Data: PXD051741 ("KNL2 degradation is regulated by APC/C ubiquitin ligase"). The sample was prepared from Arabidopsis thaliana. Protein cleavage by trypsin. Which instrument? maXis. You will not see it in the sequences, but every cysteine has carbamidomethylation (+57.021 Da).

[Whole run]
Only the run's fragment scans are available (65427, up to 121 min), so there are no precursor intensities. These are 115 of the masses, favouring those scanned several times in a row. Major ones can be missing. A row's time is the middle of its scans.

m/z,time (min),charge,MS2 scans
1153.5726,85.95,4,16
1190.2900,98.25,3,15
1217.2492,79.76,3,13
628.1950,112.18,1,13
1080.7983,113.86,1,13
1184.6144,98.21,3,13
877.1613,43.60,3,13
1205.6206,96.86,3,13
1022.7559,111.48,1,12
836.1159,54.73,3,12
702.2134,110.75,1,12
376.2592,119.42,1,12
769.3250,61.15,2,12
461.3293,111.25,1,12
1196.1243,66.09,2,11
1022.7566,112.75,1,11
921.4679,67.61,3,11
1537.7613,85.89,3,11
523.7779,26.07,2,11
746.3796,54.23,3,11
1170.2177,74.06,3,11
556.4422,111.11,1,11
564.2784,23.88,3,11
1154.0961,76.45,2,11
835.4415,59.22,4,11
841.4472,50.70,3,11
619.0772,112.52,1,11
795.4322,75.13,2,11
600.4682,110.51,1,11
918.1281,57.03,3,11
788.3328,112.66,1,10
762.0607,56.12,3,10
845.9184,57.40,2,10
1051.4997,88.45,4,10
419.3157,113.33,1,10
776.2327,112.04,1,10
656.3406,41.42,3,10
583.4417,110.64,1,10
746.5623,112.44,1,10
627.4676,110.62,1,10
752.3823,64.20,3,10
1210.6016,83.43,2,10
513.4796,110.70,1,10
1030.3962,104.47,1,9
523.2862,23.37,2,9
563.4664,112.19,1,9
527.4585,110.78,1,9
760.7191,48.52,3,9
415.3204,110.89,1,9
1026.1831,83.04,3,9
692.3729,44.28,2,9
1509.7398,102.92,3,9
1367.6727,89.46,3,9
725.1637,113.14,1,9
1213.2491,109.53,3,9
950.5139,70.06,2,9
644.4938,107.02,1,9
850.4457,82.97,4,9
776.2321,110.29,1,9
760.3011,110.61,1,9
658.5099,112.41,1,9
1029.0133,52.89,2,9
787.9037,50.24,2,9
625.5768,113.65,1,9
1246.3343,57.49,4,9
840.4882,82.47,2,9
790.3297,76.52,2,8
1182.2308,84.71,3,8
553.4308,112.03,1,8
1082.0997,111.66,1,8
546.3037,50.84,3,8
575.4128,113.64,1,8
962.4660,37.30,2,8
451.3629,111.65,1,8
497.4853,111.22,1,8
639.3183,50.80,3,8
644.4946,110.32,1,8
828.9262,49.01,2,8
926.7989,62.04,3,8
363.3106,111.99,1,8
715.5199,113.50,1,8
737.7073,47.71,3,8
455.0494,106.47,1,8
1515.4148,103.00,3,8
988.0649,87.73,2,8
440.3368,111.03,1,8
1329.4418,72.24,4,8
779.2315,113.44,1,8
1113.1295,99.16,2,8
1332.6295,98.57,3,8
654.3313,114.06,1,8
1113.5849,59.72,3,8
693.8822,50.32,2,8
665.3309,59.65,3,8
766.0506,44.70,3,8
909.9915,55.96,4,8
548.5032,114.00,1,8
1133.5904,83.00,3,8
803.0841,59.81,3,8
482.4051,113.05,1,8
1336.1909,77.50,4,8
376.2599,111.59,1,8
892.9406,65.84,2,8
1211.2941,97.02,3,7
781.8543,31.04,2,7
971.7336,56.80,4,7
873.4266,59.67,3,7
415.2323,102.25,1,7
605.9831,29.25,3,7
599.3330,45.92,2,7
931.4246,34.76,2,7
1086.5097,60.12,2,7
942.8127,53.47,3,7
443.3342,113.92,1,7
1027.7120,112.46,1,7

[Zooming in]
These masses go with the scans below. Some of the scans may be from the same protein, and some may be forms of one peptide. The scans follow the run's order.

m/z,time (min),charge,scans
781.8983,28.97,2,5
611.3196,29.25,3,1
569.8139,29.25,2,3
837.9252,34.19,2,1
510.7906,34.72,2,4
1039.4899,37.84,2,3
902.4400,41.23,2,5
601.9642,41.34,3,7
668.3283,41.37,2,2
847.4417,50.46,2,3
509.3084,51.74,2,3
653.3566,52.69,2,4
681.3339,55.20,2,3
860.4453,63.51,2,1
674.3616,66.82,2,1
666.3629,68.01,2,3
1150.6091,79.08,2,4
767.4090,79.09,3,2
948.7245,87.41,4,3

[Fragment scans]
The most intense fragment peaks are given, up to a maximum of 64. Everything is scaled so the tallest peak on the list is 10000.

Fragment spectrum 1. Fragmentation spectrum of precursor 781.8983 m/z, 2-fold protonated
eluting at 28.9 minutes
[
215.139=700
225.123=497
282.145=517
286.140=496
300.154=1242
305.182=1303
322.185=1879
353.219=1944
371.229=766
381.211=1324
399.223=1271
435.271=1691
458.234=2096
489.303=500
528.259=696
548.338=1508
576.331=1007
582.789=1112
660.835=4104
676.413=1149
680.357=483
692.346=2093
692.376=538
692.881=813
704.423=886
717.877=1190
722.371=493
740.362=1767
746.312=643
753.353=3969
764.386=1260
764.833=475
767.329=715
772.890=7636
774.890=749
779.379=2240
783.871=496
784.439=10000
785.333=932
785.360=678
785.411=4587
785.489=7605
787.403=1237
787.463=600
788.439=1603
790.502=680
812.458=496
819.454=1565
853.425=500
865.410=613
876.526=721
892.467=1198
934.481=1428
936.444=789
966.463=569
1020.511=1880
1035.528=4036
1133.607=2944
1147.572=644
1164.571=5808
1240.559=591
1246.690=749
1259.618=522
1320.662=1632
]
Peak assignments:
* 305.182 = y3 +SAK
* 489.303 = y5 +AL
* 576.331 = y6 +S
* 704.423 = y7 +K
* 819.454 = y8 +D
* 934.481 = y9 +D
* 1035.528 = y10 +T
* 1164.571 = y11 +E
* 582.789 = y11 2+
* 1320.662 = y13 +GV
* 660.835 = y13 2+
* 300.154 = b3 +ELG
* 399.223 = b4 +V
* 225.123 = b2-H2O
* 282.145 = b3-H2O
* 381.211 = b4-H2O
* 215.139 = a2
* 371.229 = a4
* 772.890 = parent-H2O 2+
* 286.140 = int. GVE
Proposed peptide: ELGVETDDKSALSAK
Estimated probability: 99%
Protein: Lon protease homolog 1, mitochondrial (LON1, P93655)

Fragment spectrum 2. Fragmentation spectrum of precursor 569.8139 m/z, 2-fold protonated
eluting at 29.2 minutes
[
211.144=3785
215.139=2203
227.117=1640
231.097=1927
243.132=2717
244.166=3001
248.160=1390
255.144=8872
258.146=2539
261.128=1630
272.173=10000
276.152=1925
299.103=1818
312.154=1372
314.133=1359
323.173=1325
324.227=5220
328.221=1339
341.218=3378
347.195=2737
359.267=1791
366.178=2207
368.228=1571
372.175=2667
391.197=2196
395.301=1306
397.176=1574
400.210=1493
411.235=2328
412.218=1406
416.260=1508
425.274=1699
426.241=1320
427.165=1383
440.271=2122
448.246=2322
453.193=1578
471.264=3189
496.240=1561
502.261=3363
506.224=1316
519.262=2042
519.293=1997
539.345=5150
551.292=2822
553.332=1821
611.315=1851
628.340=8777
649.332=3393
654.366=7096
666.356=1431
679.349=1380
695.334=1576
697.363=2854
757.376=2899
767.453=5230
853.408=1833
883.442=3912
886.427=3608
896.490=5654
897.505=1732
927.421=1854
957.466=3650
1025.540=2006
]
Peak assignments:
* 440.271 = y3 +HKR
* 539.345 = y4 +V
* 654.366 = y5 +D
* 767.453 = y6 +L
* 896.490 = y7 +E
* 1025.540 = y8 +E
* 243.132 = b2 +LE
* 372.175 = b3 +E
* 215.139 = a2
Proposed peptide: LEELDVHKR
Estimated probability: 99%
Protein: Lon protease homolog 1, mitochondrial (LON1, P93655) (or a close relative)

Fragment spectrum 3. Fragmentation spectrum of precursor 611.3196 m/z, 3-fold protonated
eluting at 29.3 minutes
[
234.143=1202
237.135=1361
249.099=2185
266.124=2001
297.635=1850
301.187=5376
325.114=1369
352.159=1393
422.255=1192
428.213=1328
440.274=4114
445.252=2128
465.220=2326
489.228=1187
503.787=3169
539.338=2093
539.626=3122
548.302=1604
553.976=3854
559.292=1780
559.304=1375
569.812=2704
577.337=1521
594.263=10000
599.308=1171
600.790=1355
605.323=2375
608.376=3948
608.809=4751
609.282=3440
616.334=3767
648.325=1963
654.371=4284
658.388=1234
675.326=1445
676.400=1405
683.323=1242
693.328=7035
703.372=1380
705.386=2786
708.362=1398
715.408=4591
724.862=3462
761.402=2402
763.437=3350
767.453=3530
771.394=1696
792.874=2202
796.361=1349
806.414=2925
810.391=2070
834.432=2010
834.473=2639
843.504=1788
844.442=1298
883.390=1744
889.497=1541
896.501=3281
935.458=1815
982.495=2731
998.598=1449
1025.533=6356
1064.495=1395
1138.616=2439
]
Peak assignments:
* 440.274 = y3 +HKR
* 539.338 = y4 +V
* 654.371 = y5 +D
* 767.453 = y6 +L
* 896.501 = y7 +E
* 1025.533 = y8 +E
* 1138.616 = y9 +L
* 569.812 = y9 2+
* 266.124 = b2 +HQ
* 465.220 = b4 +AQ
* 594.263 = b5 +E
* 297.635 = b5 2+
* 693.328 = b6 +V
* 806.414 = b7 +L
* 935.458 = b8 +E
* 1064.495 = b9 +E
* 249.099 = b2-NH3
* 675.326 = b6-H2O
* 605.323 = parent-NH3 3+
* 352.159 = int. DVH
* 428.213 = int. AQEV
Proposed peptide: HQAQEVLEELDVHKR picked at isotope +1
Estimated probability: 99%
Protein: Lon protease homolog 1, mitochondrial (LON1, P93655)

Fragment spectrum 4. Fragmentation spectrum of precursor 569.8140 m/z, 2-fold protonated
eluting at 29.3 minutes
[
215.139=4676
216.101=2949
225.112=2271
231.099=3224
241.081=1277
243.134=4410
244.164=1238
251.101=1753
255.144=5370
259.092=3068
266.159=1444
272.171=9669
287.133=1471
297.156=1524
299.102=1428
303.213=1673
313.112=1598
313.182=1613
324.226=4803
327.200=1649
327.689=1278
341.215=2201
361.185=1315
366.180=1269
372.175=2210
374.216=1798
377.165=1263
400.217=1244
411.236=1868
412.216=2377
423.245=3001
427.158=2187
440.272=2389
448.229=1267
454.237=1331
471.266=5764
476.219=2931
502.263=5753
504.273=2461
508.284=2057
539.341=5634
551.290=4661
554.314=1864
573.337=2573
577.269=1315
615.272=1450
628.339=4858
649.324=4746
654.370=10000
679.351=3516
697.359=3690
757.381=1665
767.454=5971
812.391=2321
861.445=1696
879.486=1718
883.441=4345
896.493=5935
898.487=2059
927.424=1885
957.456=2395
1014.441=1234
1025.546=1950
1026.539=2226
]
The same precursor as scan 2 and at about the same time. Shared peaks include scan 2's b2, b3, y3, y4, y5, y6, y7 and y8.
Peak assignments:
* 303.213 = y2 +KR
* 440.272 = y3 +H
* 539.341 = y4 +V
* 654.370 = y5 +D
* 327.689 = y5 2+
* 767.454 = y6 +L
* 896.493 = y7 +E
* 1025.546 = y8 +E
* 243.134 = b2 +LE
* 372.175 = b3 +E
* 423.245 = y3-NH3
* 504.273 = y8-H2O 2+
* 215.139 = a2
Proposed peptide: LEELDVHKR
Estimated probability: 99%
Protein: Lon protease homolog 1, mitochondrial (LON1, P93655) (or a close relative)

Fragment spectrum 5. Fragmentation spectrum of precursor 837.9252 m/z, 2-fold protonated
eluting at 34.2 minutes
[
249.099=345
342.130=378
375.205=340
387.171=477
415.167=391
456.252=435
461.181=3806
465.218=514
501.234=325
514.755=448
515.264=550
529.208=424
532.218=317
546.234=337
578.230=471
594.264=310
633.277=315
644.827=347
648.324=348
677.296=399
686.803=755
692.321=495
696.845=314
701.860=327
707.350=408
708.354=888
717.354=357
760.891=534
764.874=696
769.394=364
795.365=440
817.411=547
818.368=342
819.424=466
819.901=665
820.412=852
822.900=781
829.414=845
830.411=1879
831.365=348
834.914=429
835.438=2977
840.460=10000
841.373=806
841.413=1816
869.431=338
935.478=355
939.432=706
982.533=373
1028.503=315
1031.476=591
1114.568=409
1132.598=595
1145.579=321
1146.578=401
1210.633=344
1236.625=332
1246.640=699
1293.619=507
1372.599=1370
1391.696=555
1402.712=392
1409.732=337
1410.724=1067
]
Peak assignments:
* 869.431 = y7
* 982.533 = y8 +L
* 1210.633 = y10 +EV
* 1409.732 = y12 +AQ
* 769.394 = y13 2+ +Q
* 465.218 = b4
* 594.264 = b5 +E
* 1391.696 = b12
* 764.874 = b13 2+ +H
* 696.845 = y12-NH3 2+
* 760.891 = y13-NH3 2+
* 249.099 = b2-NH3
* 829.414 = parent-NH3 2+
Proposed peptide: HQAQEVLEELDVHK
Estimated probability: 90%
Protein: Lon protease homolog 1, mitochondrial (LON1, P93655)

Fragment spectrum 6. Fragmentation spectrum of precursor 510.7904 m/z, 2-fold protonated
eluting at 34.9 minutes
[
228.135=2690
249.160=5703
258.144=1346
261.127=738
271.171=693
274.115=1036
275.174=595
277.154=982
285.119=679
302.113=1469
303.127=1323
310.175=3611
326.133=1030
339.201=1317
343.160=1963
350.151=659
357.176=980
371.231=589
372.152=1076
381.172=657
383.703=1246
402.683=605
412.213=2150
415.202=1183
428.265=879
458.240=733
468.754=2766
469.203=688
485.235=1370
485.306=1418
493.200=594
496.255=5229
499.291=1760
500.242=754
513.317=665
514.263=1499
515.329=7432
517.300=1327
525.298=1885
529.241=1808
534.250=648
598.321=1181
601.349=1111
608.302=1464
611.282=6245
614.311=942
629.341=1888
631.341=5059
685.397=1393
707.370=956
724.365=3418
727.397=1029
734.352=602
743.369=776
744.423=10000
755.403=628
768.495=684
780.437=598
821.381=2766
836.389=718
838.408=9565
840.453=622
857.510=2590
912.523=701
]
Peak assignments:
* 517.300 = y4
* 631.341 = y5 +N
* 744.423 = y6 +L
* 857.510 = y7 +L
* 277.154 = b2 +YL
* 371.231 = y3-NH3
* 499.291 = y4-H2O
* 614.311 = y5-NH3
* 727.397 = y6-NH3
* 743.369 = b6-H2O
* 249.160 = a2
* 357.176 = int. LNE
* 372.152 = int. NEQ
* 485.235 = int. LNEQ
Proposed peptide: YLLNEQLK
Estimated probability: 90%
Protein: Lon protease homolog 1, mitochondrial (LON1, P93655)

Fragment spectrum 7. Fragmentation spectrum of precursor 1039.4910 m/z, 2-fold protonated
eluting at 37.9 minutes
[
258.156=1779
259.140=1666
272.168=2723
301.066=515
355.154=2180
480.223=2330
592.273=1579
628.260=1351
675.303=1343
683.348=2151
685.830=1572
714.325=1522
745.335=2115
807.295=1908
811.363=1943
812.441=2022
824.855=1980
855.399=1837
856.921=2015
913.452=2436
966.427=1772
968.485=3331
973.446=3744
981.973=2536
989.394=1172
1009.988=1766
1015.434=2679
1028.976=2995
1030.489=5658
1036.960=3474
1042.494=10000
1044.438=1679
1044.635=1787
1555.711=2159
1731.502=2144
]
Peak assignments:
* 272.168 = y2 +PR
* 683.348 = y5 +FTY
* 855.399 = y7 +GD
* 968.485 = y8 +I
* 913.452 = y15 2+
* 981.973 = y16 2+ +H
* 480.223 = b4
* 973.446 = b8
* 1030.489 = parent-H2O 2+
Proposed peptide: DHVQTYTQHIGDFTYPR
Estimated probability: 99%
Protein: Lon protease homolog 1, mitochondrial (LON1, P93655)

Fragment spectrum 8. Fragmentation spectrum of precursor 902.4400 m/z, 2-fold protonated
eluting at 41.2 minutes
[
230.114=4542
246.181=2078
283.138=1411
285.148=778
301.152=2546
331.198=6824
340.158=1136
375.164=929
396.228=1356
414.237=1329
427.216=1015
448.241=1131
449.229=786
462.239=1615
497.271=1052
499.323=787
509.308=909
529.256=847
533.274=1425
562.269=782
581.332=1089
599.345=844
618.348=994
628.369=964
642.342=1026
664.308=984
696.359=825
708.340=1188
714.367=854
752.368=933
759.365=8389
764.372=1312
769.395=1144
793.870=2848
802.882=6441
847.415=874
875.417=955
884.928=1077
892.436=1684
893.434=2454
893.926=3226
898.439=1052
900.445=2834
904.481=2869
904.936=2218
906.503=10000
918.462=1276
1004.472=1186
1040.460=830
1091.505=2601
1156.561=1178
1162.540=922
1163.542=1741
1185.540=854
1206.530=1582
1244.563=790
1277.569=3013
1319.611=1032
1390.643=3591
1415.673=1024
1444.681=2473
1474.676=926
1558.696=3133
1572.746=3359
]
Peak assignments:
* 246.181 = y2 +VK
* 448.241 = y4 +SD
* 618.348 = y6 +GL
* 918.462 = y8 +HY
* 1162.540 = y10 +ED
* 1277.569 = y11 +D
* 1390.643 = y12 +L
* 752.368 = y13 2+ +I
* 802.882 = y14 2+ +T
* 301.152 = b3 +AQT
* 414.237 = b4 +I
* 642.342 = b6 +LD
* 1558.696 = b14
* 764.372 = y7-NH3
* 900.445 = y8-H2O
* 283.138 = b3-H2O
* 396.228 = b4-H2O
* 509.308 = b5-H2O
* 893.434 = parent-H2O 2+
* 893.926 = parent-NH3 2+
Proposed peptide: AQTILDEDHYGLSDVK
Estimated probability: 99%
Protein: Lon protease homolog 1, mitochondrial (LON1, P93655)

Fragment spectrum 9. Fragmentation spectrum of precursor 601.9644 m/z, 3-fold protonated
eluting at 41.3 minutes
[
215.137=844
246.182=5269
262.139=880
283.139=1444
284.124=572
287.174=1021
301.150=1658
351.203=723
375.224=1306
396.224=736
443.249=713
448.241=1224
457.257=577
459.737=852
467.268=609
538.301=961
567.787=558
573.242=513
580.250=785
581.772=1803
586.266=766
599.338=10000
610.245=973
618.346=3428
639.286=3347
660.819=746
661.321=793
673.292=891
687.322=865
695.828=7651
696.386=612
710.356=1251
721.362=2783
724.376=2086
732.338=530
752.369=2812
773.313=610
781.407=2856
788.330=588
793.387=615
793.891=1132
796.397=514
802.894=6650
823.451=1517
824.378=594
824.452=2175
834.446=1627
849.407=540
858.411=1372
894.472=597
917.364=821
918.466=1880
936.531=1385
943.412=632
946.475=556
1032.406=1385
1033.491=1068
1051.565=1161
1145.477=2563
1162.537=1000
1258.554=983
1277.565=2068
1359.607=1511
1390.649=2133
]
Same neutral mass as scan 8, in a different charge state and at about the same time. Recurring here: that scan's y4, y6, y8, y10, y11, y12, y13 2+ and y14 2+.
Peak assignments:
* 246.182 = y2 +VK
* 448.241 = y4 +SD
* 618.346 = y6 +GL
* 781.407 = y7 +Y
* 918.466 = y8 +H
* 459.737 = y8 2+
* 1033.491 = y9 +D
* 1162.537 = y10 +E
* 581.772 = y10 2+
* 1277.565 = y11 +D
* 639.286 = y11 2+
* 1390.649 = y12 +L
* 695.828 = y12 2+
* 752.369 = y13 2+ +I
* 802.894 = y14 2+ +T
* 301.150 = b3 +AQT
* 793.891 = y14-H2O 2+
* 858.411 = y15-NH3 2+
* 283.139 = b3-H2O
* 284.124 = b3-NH3
* 396.224 = b4-H2O
* 215.137 = int. TI
* 443.249 = int. TILD
Proposed peptide: AQTILDEDHYGLSDVK
Estimated probability: 99%
Protein: Lon protease homolog 1, mitochondrial (LON1, P93655)

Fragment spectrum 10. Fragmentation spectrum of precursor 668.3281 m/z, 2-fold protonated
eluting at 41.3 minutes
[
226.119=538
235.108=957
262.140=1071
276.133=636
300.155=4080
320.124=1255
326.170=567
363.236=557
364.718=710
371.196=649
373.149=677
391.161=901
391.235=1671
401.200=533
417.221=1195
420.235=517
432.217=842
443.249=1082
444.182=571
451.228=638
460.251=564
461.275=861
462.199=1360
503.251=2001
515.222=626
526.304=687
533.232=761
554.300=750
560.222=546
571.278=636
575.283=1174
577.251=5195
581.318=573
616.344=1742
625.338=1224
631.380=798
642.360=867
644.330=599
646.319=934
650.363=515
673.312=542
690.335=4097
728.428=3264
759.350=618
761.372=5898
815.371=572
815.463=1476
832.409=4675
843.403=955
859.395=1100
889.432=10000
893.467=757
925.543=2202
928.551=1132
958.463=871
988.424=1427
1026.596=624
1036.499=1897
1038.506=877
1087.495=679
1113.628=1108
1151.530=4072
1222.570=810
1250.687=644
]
Peak assignments:
* 417.221 = y4
* 577.251 = y5 +C
* 690.335 = y6 +I
* 761.372 = y7 +A
* 832.409 = y8 +A
* 889.432 = y9 +G
* 1036.499 = y10 +F
* 1151.530 = y11 +D
* 1222.570 = y12 +A
* 300.155 = b3 +LAD
* 575.283 = b6 +FGA
* 646.319 = b7 +A
* 560.222 = y5-NH3
* 673.312 = y6-NH3
* 276.133 = int. FGA
* 320.124 = int. DFG
* 391.161 = int. ADFG
Proposed peptide: LADFGAAICGANR
Estimated probability: 99%
Protein: Lon protease homolog 1, mitochondrial (LON1, P93655)
Probably mixed in: TITGFQTHSTPVLLAAGER [z=3] - y4 432.217, y6 616.344, y9 925.543, y10 1026.596, y11 1113.628, y12 1250.687

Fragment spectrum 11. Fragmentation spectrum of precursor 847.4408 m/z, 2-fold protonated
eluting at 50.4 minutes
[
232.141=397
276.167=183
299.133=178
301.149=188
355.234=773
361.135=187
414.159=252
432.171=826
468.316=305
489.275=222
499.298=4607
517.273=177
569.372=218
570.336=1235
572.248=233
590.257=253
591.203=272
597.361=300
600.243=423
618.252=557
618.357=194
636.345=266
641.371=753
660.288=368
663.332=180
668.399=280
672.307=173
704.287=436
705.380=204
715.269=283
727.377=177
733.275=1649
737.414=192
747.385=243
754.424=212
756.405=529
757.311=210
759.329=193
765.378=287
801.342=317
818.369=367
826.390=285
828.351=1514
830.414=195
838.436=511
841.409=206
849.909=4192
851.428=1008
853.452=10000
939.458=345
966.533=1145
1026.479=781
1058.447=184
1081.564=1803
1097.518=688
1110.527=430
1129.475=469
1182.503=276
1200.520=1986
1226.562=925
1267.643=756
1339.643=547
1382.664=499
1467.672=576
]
Peak assignments:
* 276.167 = y2 +TR
* 489.275 = y4 +NV
* 636.345 = y5 +F
* 765.378 = y6 +E
* 939.458 = y8 +SS
* 1026.479 = y9 +S
* 1097.518 = y10 +A
* 1226.562 = y11 +E
* 1339.643 = y12 +L
* 355.234 = b3 +LQL
* 468.316 = b4 +L
* 597.361 = b5 +E
* 668.399 = b6 +A
* 747.385 = y6-H2O
* 737.414 = b7-H2O
* 838.436 = parent-H2O 2+
Proposed peptide: LQLLEASSSEFNVTR
Estimated probability: 90%
Protein: Lon protease homolog 1, mitochondrial (LON1, P93655)

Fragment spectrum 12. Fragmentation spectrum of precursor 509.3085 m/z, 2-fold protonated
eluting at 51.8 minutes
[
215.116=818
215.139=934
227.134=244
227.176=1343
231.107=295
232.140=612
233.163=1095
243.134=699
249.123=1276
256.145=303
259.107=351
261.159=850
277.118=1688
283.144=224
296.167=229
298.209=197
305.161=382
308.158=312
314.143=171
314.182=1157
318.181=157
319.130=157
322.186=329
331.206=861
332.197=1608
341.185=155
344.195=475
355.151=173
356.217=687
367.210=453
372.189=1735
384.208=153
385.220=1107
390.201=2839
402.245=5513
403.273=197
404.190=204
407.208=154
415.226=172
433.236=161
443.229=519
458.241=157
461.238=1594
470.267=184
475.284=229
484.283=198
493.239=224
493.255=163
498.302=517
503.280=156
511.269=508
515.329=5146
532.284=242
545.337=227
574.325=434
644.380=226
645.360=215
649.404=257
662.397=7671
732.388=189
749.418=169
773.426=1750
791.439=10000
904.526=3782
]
Peak assignments:
* 232.140 = y2 +GR
* 331.206 = y3 +V
* 402.245 = y4 +A
* 515.329 = y5 +I
* 662.397 = y6 +F
* 791.439 = y7 +E
* 904.526 = y8 +L
* 227.176 = b2 +IL
* 356.217 = b3 +E
* 503.280 = b4 +F
* 215.116 = y2-NH3
* 314.182 = y3-NH3
* 385.220 = y4-NH3
* 498.302 = y5-NH3
* 773.426 = y7-H2O
* 215.139 = int. LE-CO
* 233.163 = int. FI-CO
* 243.134 = int. LE
* 249.123 = int. EF-CO
* 259.107 = int. EF-H2O
* 261.159 = int. FI
* 277.118 = int. EF
* 332.197 = int. FIA
* 372.189 = int. LEF-H2O
* 390.201 = int. LEF
* 461.238 = int. EFIA
Proposed peptide: ILEFIAVGR
Estimated probability: 99%
Protein: Lon protease homolog 1, mitochondrial (LON1, P93655) (or a close relative)

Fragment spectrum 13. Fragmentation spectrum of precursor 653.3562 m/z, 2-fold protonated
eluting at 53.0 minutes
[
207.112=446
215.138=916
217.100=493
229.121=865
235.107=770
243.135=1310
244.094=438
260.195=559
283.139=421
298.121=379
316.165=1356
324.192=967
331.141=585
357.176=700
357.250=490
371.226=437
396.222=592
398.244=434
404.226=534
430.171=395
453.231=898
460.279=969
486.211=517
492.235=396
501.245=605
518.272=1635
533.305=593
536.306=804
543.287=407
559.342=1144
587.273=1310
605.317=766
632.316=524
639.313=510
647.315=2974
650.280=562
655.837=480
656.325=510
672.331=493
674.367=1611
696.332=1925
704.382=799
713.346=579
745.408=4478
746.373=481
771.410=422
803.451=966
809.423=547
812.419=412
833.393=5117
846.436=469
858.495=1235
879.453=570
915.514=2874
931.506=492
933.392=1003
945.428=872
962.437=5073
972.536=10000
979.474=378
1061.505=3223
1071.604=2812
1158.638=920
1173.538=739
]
Peak assignments:
* 260.195 = y2 +IK
* 460.279 = y4 +AE
* 559.342 = y5 +V
* 674.367 = y6 +D
* 745.408 = y7 +A
* 858.495 = y8 +L
* 915.514 = y9 +G
* 972.536 = y10 +G
* 1071.604 = y11 +V
* 536.306 = y11 2+
* 1158.638 = y12 +S
* 235.107 = b2 +FS
* 846.436 = b9
* 371.226 = y3-H2O
* 217.100 = b2-H2O
* 316.165 = b3-H2O
* 543.287 = b6-H2O
* 207.112 = a2
* 357.176 = int. GLAD
Proposed peptide: FSVGGLADVAEIK
Estimated probability: 99%
Protein: Lon protease homolog 1, mitochondrial (LON1, P93655)
Probably mixed in: ELVEWENWAK [z=2] - b2 243.135, y3 404.226, y4 518.272, y5 647.315, y6 833.393, y7 962.437, y8 1061.505

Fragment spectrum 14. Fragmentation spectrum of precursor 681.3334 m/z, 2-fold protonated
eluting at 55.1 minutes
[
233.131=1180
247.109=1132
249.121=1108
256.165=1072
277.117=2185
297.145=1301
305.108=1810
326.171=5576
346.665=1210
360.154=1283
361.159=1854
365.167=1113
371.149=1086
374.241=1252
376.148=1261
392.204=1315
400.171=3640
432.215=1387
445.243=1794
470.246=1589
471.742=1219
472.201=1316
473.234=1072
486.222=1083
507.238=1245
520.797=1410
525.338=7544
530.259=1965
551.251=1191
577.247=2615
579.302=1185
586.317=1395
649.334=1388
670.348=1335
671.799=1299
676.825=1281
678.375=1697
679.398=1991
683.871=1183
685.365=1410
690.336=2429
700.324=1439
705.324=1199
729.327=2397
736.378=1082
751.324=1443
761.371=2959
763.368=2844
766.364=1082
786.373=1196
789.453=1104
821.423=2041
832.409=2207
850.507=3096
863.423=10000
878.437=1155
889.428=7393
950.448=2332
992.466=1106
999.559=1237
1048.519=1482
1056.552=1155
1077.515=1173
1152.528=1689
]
Compared with scan 10, the neutral mass is about 26.01 Da heavier. The peaks in common include that scan's y5, y6, y7, y8 and y9. Shifted by that mass: that scan's b3 to 326.171.
Peak assignments:
* 577.247 = y5
* 690.336 = y6 +I
* 761.371 = y7 +A
* 832.409 = y8 +A
* 889.428 = y9 +G
* 326.171 = b3 +(+26)-LAD
* 473.234 = b4 +F
* 530.259 = b5 +G
* 445.243 = a4
* 256.165 = int. AAI
Proposed peptide: (+26)-LADFGAAICGANR
Estimated probability: 90%
Protein: Lon protease homolog 1, mitochondrial (LON1, P93655)

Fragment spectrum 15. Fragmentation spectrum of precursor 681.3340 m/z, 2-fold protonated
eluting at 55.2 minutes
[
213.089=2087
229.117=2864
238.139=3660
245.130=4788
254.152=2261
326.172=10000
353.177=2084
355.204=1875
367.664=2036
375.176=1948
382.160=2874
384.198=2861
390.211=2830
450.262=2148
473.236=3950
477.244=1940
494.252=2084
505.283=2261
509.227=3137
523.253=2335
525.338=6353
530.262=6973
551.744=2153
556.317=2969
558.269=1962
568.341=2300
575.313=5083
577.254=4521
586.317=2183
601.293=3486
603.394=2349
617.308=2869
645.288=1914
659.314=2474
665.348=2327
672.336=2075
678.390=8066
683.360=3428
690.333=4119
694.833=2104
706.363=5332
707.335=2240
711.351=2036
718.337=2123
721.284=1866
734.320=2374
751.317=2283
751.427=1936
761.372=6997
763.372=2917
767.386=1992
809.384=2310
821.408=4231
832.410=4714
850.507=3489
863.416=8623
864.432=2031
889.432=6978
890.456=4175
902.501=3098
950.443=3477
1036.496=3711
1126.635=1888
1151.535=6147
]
The same precursor as scan 14 and at about the same time. The peaks in common include scan 14's b3, b4, b5, y5, y6, y7, y8 and y9.
Peak assignments:
* 577.254 = y5
* 690.333 = y6 +I
* 761.372 = y7 +A
* 832.410 = y8 +A
* 889.432 = y9 +G
* 1036.496 = y10 +F
* 1151.535 = y11 +D
* 326.172 = b3 +(+26)-LAD
* 473.236 = b4 +F
* 530.262 = b5 +G
* 601.293 = b6 +A
* 672.336 = b7 +A
Proposed peptide: (+26)-LADFGAAICGANR
Estimated probability: 90%
Protein: Lon protease homolog 1, mitochondrial (LON1, P93655)

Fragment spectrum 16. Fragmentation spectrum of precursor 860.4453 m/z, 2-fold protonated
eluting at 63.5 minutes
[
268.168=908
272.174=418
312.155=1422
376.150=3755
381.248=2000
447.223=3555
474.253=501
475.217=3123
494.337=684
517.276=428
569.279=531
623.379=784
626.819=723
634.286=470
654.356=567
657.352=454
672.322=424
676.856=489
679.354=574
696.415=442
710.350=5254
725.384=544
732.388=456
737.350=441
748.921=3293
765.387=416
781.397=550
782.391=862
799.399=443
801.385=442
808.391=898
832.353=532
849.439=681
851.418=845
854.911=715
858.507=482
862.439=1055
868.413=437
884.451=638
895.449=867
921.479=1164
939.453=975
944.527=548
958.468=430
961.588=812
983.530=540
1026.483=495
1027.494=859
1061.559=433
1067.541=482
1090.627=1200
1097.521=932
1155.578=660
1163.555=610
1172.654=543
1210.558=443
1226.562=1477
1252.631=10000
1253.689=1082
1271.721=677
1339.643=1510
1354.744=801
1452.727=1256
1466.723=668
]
Relative to scan 11, the neutral mass is about 26.01 Da heavier. Shared peaks include that scan's y6, y8, y9, y10, y11 and y12. Moved by the same mass: scan 11's b3 to 381.248, b4 to 494.337, b5 to 623.379.
Peak assignments:
* 765.387 = y6
* 939.453 = y8 +SS
* 1026.483 = y9 +S
* 1097.521 = y10 +A
* 1226.562 = y11 +E
* 1339.643 = y12 +L
* 1452.727 = y13 +L
* 268.168 = b2 +(+26)-LQ
* 381.248 = b3 +L
* 494.337 = b4 +L
* 623.379 = b5 +E
* 782.391 = y14-NH3 2+
Proposed peptide: (+26)-LQLLEASSSEFNVTR
Estimated probability: 85%
Other possibilities: anything else (15%)
Protein: Lon protease homolog 1, mitochondrial (LON1, P93655)

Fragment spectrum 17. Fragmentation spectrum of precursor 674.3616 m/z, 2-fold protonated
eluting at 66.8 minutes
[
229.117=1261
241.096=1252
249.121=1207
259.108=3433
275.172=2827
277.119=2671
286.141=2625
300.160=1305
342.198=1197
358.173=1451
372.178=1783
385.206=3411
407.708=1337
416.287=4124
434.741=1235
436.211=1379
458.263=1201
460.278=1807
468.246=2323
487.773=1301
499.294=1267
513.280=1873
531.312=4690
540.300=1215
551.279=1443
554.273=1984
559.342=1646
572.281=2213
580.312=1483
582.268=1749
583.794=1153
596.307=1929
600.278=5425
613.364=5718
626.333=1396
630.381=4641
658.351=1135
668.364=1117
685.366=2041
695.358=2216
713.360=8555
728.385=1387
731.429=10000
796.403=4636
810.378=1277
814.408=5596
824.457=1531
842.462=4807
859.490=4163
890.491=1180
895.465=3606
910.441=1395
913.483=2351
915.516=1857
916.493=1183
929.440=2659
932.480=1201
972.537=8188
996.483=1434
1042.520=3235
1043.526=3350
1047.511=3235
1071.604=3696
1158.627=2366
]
Relative to scan 13, the neutral mass is about 42.01 Da heavier. The peaks in common include scan 13's y4, y5, y9, y10, y11 and y12. Moved by the same mass: scan 13's b2 to 277.119.
Peak assignments:
* 460.278 = y4
* 559.342 = y5 +V
* 915.516 = y9
* 458.263 = y9 2+
* 972.537 = y10 +G
* 1071.604 = y11 +V
* 1158.627 = y12 +S
* 277.119 = b2 +(ac)-FS
* 728.385 = y7-NH3
* 259.108 = b2-H2O
* 358.173 = b3-H2O
* 249.121 = a2
Proposed peptide: (ac)-FSVGGLADVAEIK
Estimated probability: 85%
Other possibilities: anything else (15%)
Protein: Lon protease homolog 1, mitochondrial (LON1, P93655)

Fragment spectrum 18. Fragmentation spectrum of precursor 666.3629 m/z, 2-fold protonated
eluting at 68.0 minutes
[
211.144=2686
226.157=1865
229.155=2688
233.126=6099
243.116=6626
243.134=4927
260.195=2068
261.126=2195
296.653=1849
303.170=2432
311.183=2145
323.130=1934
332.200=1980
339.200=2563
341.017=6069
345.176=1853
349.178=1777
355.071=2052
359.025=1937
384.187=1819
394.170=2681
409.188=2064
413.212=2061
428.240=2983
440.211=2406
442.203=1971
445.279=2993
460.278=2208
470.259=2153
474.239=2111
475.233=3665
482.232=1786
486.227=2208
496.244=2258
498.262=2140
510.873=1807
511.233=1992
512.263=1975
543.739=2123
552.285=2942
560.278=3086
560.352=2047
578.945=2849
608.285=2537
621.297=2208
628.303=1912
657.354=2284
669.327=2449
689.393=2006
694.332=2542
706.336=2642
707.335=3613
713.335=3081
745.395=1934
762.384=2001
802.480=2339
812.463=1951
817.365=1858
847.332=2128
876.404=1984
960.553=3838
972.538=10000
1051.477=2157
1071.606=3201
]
Against scan 13, the neutral mass is about 26.01 Da heavier. Recurring here: scan 13's y2, y4, y7, y10 and y11. Moved by the same mass: that scan's b2 to 261.126.
Peak assignments:
* 260.195 = y2 +IK
* 460.278 = y4 +AE
* 745.395 = y7 +ADV
* 972.538 = y10 +GGL
* 1071.606 = y11 +V
* 261.126 = b2 +(+26)-FS
* 474.239 = b5 +VGG
* 243.116 = b2-H2O
* 233.126 = a2
* 332.200 = a3
* 657.354 = parent-H2O 2+
Proposed peptide: (+26)-FSVGGLADVAEIK
Estimated probability: 90%
Protein: Lon protease homolog 1, mitochondrial (LON1, P93655)

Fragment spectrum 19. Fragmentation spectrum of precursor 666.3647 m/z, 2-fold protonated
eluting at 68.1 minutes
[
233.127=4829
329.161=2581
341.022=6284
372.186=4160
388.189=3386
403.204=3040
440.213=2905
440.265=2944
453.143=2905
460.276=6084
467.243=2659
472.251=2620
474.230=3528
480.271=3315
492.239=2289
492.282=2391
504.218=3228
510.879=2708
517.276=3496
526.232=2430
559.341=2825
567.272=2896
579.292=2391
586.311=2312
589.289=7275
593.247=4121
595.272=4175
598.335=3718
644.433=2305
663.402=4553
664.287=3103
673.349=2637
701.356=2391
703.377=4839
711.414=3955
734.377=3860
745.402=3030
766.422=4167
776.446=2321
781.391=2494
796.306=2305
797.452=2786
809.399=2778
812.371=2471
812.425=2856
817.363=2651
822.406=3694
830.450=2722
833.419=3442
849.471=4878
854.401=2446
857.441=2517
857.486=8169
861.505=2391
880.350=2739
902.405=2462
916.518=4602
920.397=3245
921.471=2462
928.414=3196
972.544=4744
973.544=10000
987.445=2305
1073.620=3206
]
Peak assignments:
* 460.276 = y4
* 559.341 = y5 +V
* 745.402 = y7 +AD
* 474.230 = b5
* 233.127 = a2
Proposed peptide: (+26)-FSVGGLADVAEIK
Estimated probability: 40%
Other possibilities: anything else (60%)
Protein: Lon protease homolog 1, mitochondrial (LON1, P93655), if the peptide is right

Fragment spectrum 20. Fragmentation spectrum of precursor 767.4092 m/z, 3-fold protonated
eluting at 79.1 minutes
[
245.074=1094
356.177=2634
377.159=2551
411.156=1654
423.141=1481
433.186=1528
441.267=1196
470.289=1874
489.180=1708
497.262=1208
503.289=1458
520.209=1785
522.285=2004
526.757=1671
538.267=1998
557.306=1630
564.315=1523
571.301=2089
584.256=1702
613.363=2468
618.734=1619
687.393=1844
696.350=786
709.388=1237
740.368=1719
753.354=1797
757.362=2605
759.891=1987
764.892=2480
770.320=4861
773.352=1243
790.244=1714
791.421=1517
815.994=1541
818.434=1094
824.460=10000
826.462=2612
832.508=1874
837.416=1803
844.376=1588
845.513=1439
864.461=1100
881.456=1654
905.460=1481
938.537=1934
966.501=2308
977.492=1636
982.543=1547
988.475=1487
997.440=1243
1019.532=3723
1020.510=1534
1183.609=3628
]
Peak assignments:
* 613.363 = y5
* 824.460 = y7 +PN
* 1183.609 = y10 +DMI
* 791.421 = b7
* 905.460 = b8 +N
* 709.388 = y6-H2O
Proposed peptide: VLFVCTANVIDMIPNPLLDR
Estimated probability: 90%
Protein: Lon protease homolog 1, mitochondrial (LON1, P93655)

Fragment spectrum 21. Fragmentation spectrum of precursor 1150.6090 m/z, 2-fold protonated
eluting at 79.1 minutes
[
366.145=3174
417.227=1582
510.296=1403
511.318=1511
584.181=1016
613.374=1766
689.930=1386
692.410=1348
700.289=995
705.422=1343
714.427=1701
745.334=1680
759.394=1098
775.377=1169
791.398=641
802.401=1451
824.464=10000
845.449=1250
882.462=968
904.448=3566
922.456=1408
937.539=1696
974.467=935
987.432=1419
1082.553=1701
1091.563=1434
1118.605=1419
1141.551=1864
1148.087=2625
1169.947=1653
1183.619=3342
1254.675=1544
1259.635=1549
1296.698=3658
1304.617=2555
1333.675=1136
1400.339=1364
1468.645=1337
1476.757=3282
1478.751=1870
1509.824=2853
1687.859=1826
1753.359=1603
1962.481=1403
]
Same neutral mass as scan 20, in a different charge state and at about the same time. The peaks in common include scan 20's y5, y7 and y10.
Peak assignments:
* 613.374 = y5
* 824.464 = y7 +PN
* 937.539 = y8 +I
* 1183.619 = y10 +DM
* 1296.698 = y11 +I
* 1509.824 = y13 +NV
* 791.398 = b7
* 1476.757 = b13
* 1687.859 = b15 +PN
Proposed peptide: VLFVCTANVIDMIPNPLLDR
Estimated probability: 90%
Protein: Lon protease homolog 1, mitochondrial (LON1, P93655)

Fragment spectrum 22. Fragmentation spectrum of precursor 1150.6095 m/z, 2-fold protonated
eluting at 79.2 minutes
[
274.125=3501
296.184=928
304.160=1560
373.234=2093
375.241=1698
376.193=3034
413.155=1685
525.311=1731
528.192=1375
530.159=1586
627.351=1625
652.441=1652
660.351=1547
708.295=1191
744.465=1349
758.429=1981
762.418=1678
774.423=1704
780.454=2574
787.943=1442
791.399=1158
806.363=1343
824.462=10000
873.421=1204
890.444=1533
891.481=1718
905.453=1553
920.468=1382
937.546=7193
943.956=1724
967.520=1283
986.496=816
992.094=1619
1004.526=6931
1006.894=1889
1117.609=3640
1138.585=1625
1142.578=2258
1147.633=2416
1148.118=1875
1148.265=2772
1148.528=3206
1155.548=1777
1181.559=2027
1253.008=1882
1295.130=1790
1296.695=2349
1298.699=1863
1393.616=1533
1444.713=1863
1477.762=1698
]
Same precursor as scan 21 and at about the same time. The peaks in common include scan 21's y7, y8 and y11.
Peak assignments:
* 824.462 = y7
* 937.546 = y8 +I
* 1296.695 = y11 +IDM
* 905.453 = b8
* 1004.526 = b9 +V
* 1117.609 = b10 +I
Proposed peptide: VLFVCTANVIDMIPNPLLDR
Estimated probability: 90%
Protein: Lon protease homolog 1, mitochondrial (LON1, P93655)

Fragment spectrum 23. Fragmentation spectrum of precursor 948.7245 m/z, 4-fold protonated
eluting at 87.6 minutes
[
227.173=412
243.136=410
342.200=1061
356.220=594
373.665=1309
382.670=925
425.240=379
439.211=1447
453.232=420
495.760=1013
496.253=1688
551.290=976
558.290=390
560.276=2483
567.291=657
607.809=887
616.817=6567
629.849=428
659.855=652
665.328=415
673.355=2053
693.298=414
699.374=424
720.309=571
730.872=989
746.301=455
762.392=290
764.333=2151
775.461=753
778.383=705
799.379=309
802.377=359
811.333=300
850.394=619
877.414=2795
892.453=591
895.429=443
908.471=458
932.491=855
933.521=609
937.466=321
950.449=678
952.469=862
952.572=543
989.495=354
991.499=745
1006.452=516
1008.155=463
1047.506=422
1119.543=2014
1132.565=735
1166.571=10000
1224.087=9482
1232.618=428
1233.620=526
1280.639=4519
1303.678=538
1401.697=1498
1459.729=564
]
Peak assignments:
* 775.461 = y7
* 1303.678 = y11
* 932.491 = y16 2+
* 989.495 = y17 2+ +N
* 1166.571 = y20 2+ +PEQ
* 1224.087 = y21 2+ +D
* 1280.639 = y22 2+ +L
* 1401.697 = y24 2+ +EL
* 693.298 = b8
* 764.333 = b9 +A
* 382.670 = b9 2+
* 877.414 = b10 +L
* 439.211 = b10 2+
* 495.760 = b11 2+ +L
* 1119.543 = b12 +E
* 560.276 = b12 2+
* 1232.618 = b13 +L
* 616.817 = b13 2+
* 673.355 = b14 2+ +L
* 730.872 = b15 2+ +D
* 373.665 = b9-H2O 2+
* 607.809 = b13-H2O 2+
* 991.499 = b20-H2O 2+
* 227.173 = int. LL
* 243.136 = int. LE
* 342.200 = int. LLD
* 356.220 = int. LLE
* 1233.620 = b13 13C
Proposed peptide: GHAGDPASALLELLDPEQNANFLDHYLDVTIDLSK
Estimated probability: 90%
Protein: Lon protease homolog 1, mitochondrial (LON1, P93655)

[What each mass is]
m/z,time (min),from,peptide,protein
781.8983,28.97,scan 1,ELGVETDDKSALSAK,LON1
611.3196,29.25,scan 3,HQAQEVLEELDVHKR picked at isotope +1,LON1
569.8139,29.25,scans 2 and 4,LEELDVHKR,LON1 (or a close relative)
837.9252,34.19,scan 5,HQAQEVLEELDVHK,LON1
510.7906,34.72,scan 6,YLLNEQLK,LON1
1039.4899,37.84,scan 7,DHVQTYTQHIGDFTYPR,LON1
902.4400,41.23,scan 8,AQTILDEDHYGLSDVK,LON1
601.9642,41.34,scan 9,AQTILDEDHYGLSDVK,LON1
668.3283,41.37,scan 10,LADFGAAICGANR,LON1
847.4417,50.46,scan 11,LQLLEASSSEFNVTR,LON1
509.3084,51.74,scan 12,ILEFIAVGR,LON1 (or a close relative)
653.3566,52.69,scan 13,FSVGGLADVAEIK,LON1
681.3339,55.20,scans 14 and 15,(+26)-LADFGAAICGANR,LON1
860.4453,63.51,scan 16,(+26)-LQLLEASSSEFNVTR,LON1
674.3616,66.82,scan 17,(ac)-FSVGGLADVAEIK,LON1
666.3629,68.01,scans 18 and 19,(+26)-FSVGGLADVAEIK,LON1
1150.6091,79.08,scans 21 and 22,VLFVCTANVIDMIPNPLLDR,LON1
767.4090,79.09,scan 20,VLFVCTANVIDMIPNPLLDR,LON1
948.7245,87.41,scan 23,GHAGDPASALLELLDPEQNANFLDHYLDVTIDLSK,LON1

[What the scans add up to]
- Scans 1, 2, 3, 4, 5, 6, 7, 8, 9, 10, 11, 12, 13, 14, 15, 16, 17, 18, 20, 21, 22 and 23: 13 peptides of Lon protease homolog 1, mitochondrial (LON1, P93655). These scans cover residues 253-297, 333-340, 345-359, 386-400, 424-439, 442-450, 488-500 and 539-593 of its 940 residues. 2 of the peptides could also come from a close relative. Scan 19 may belong here too.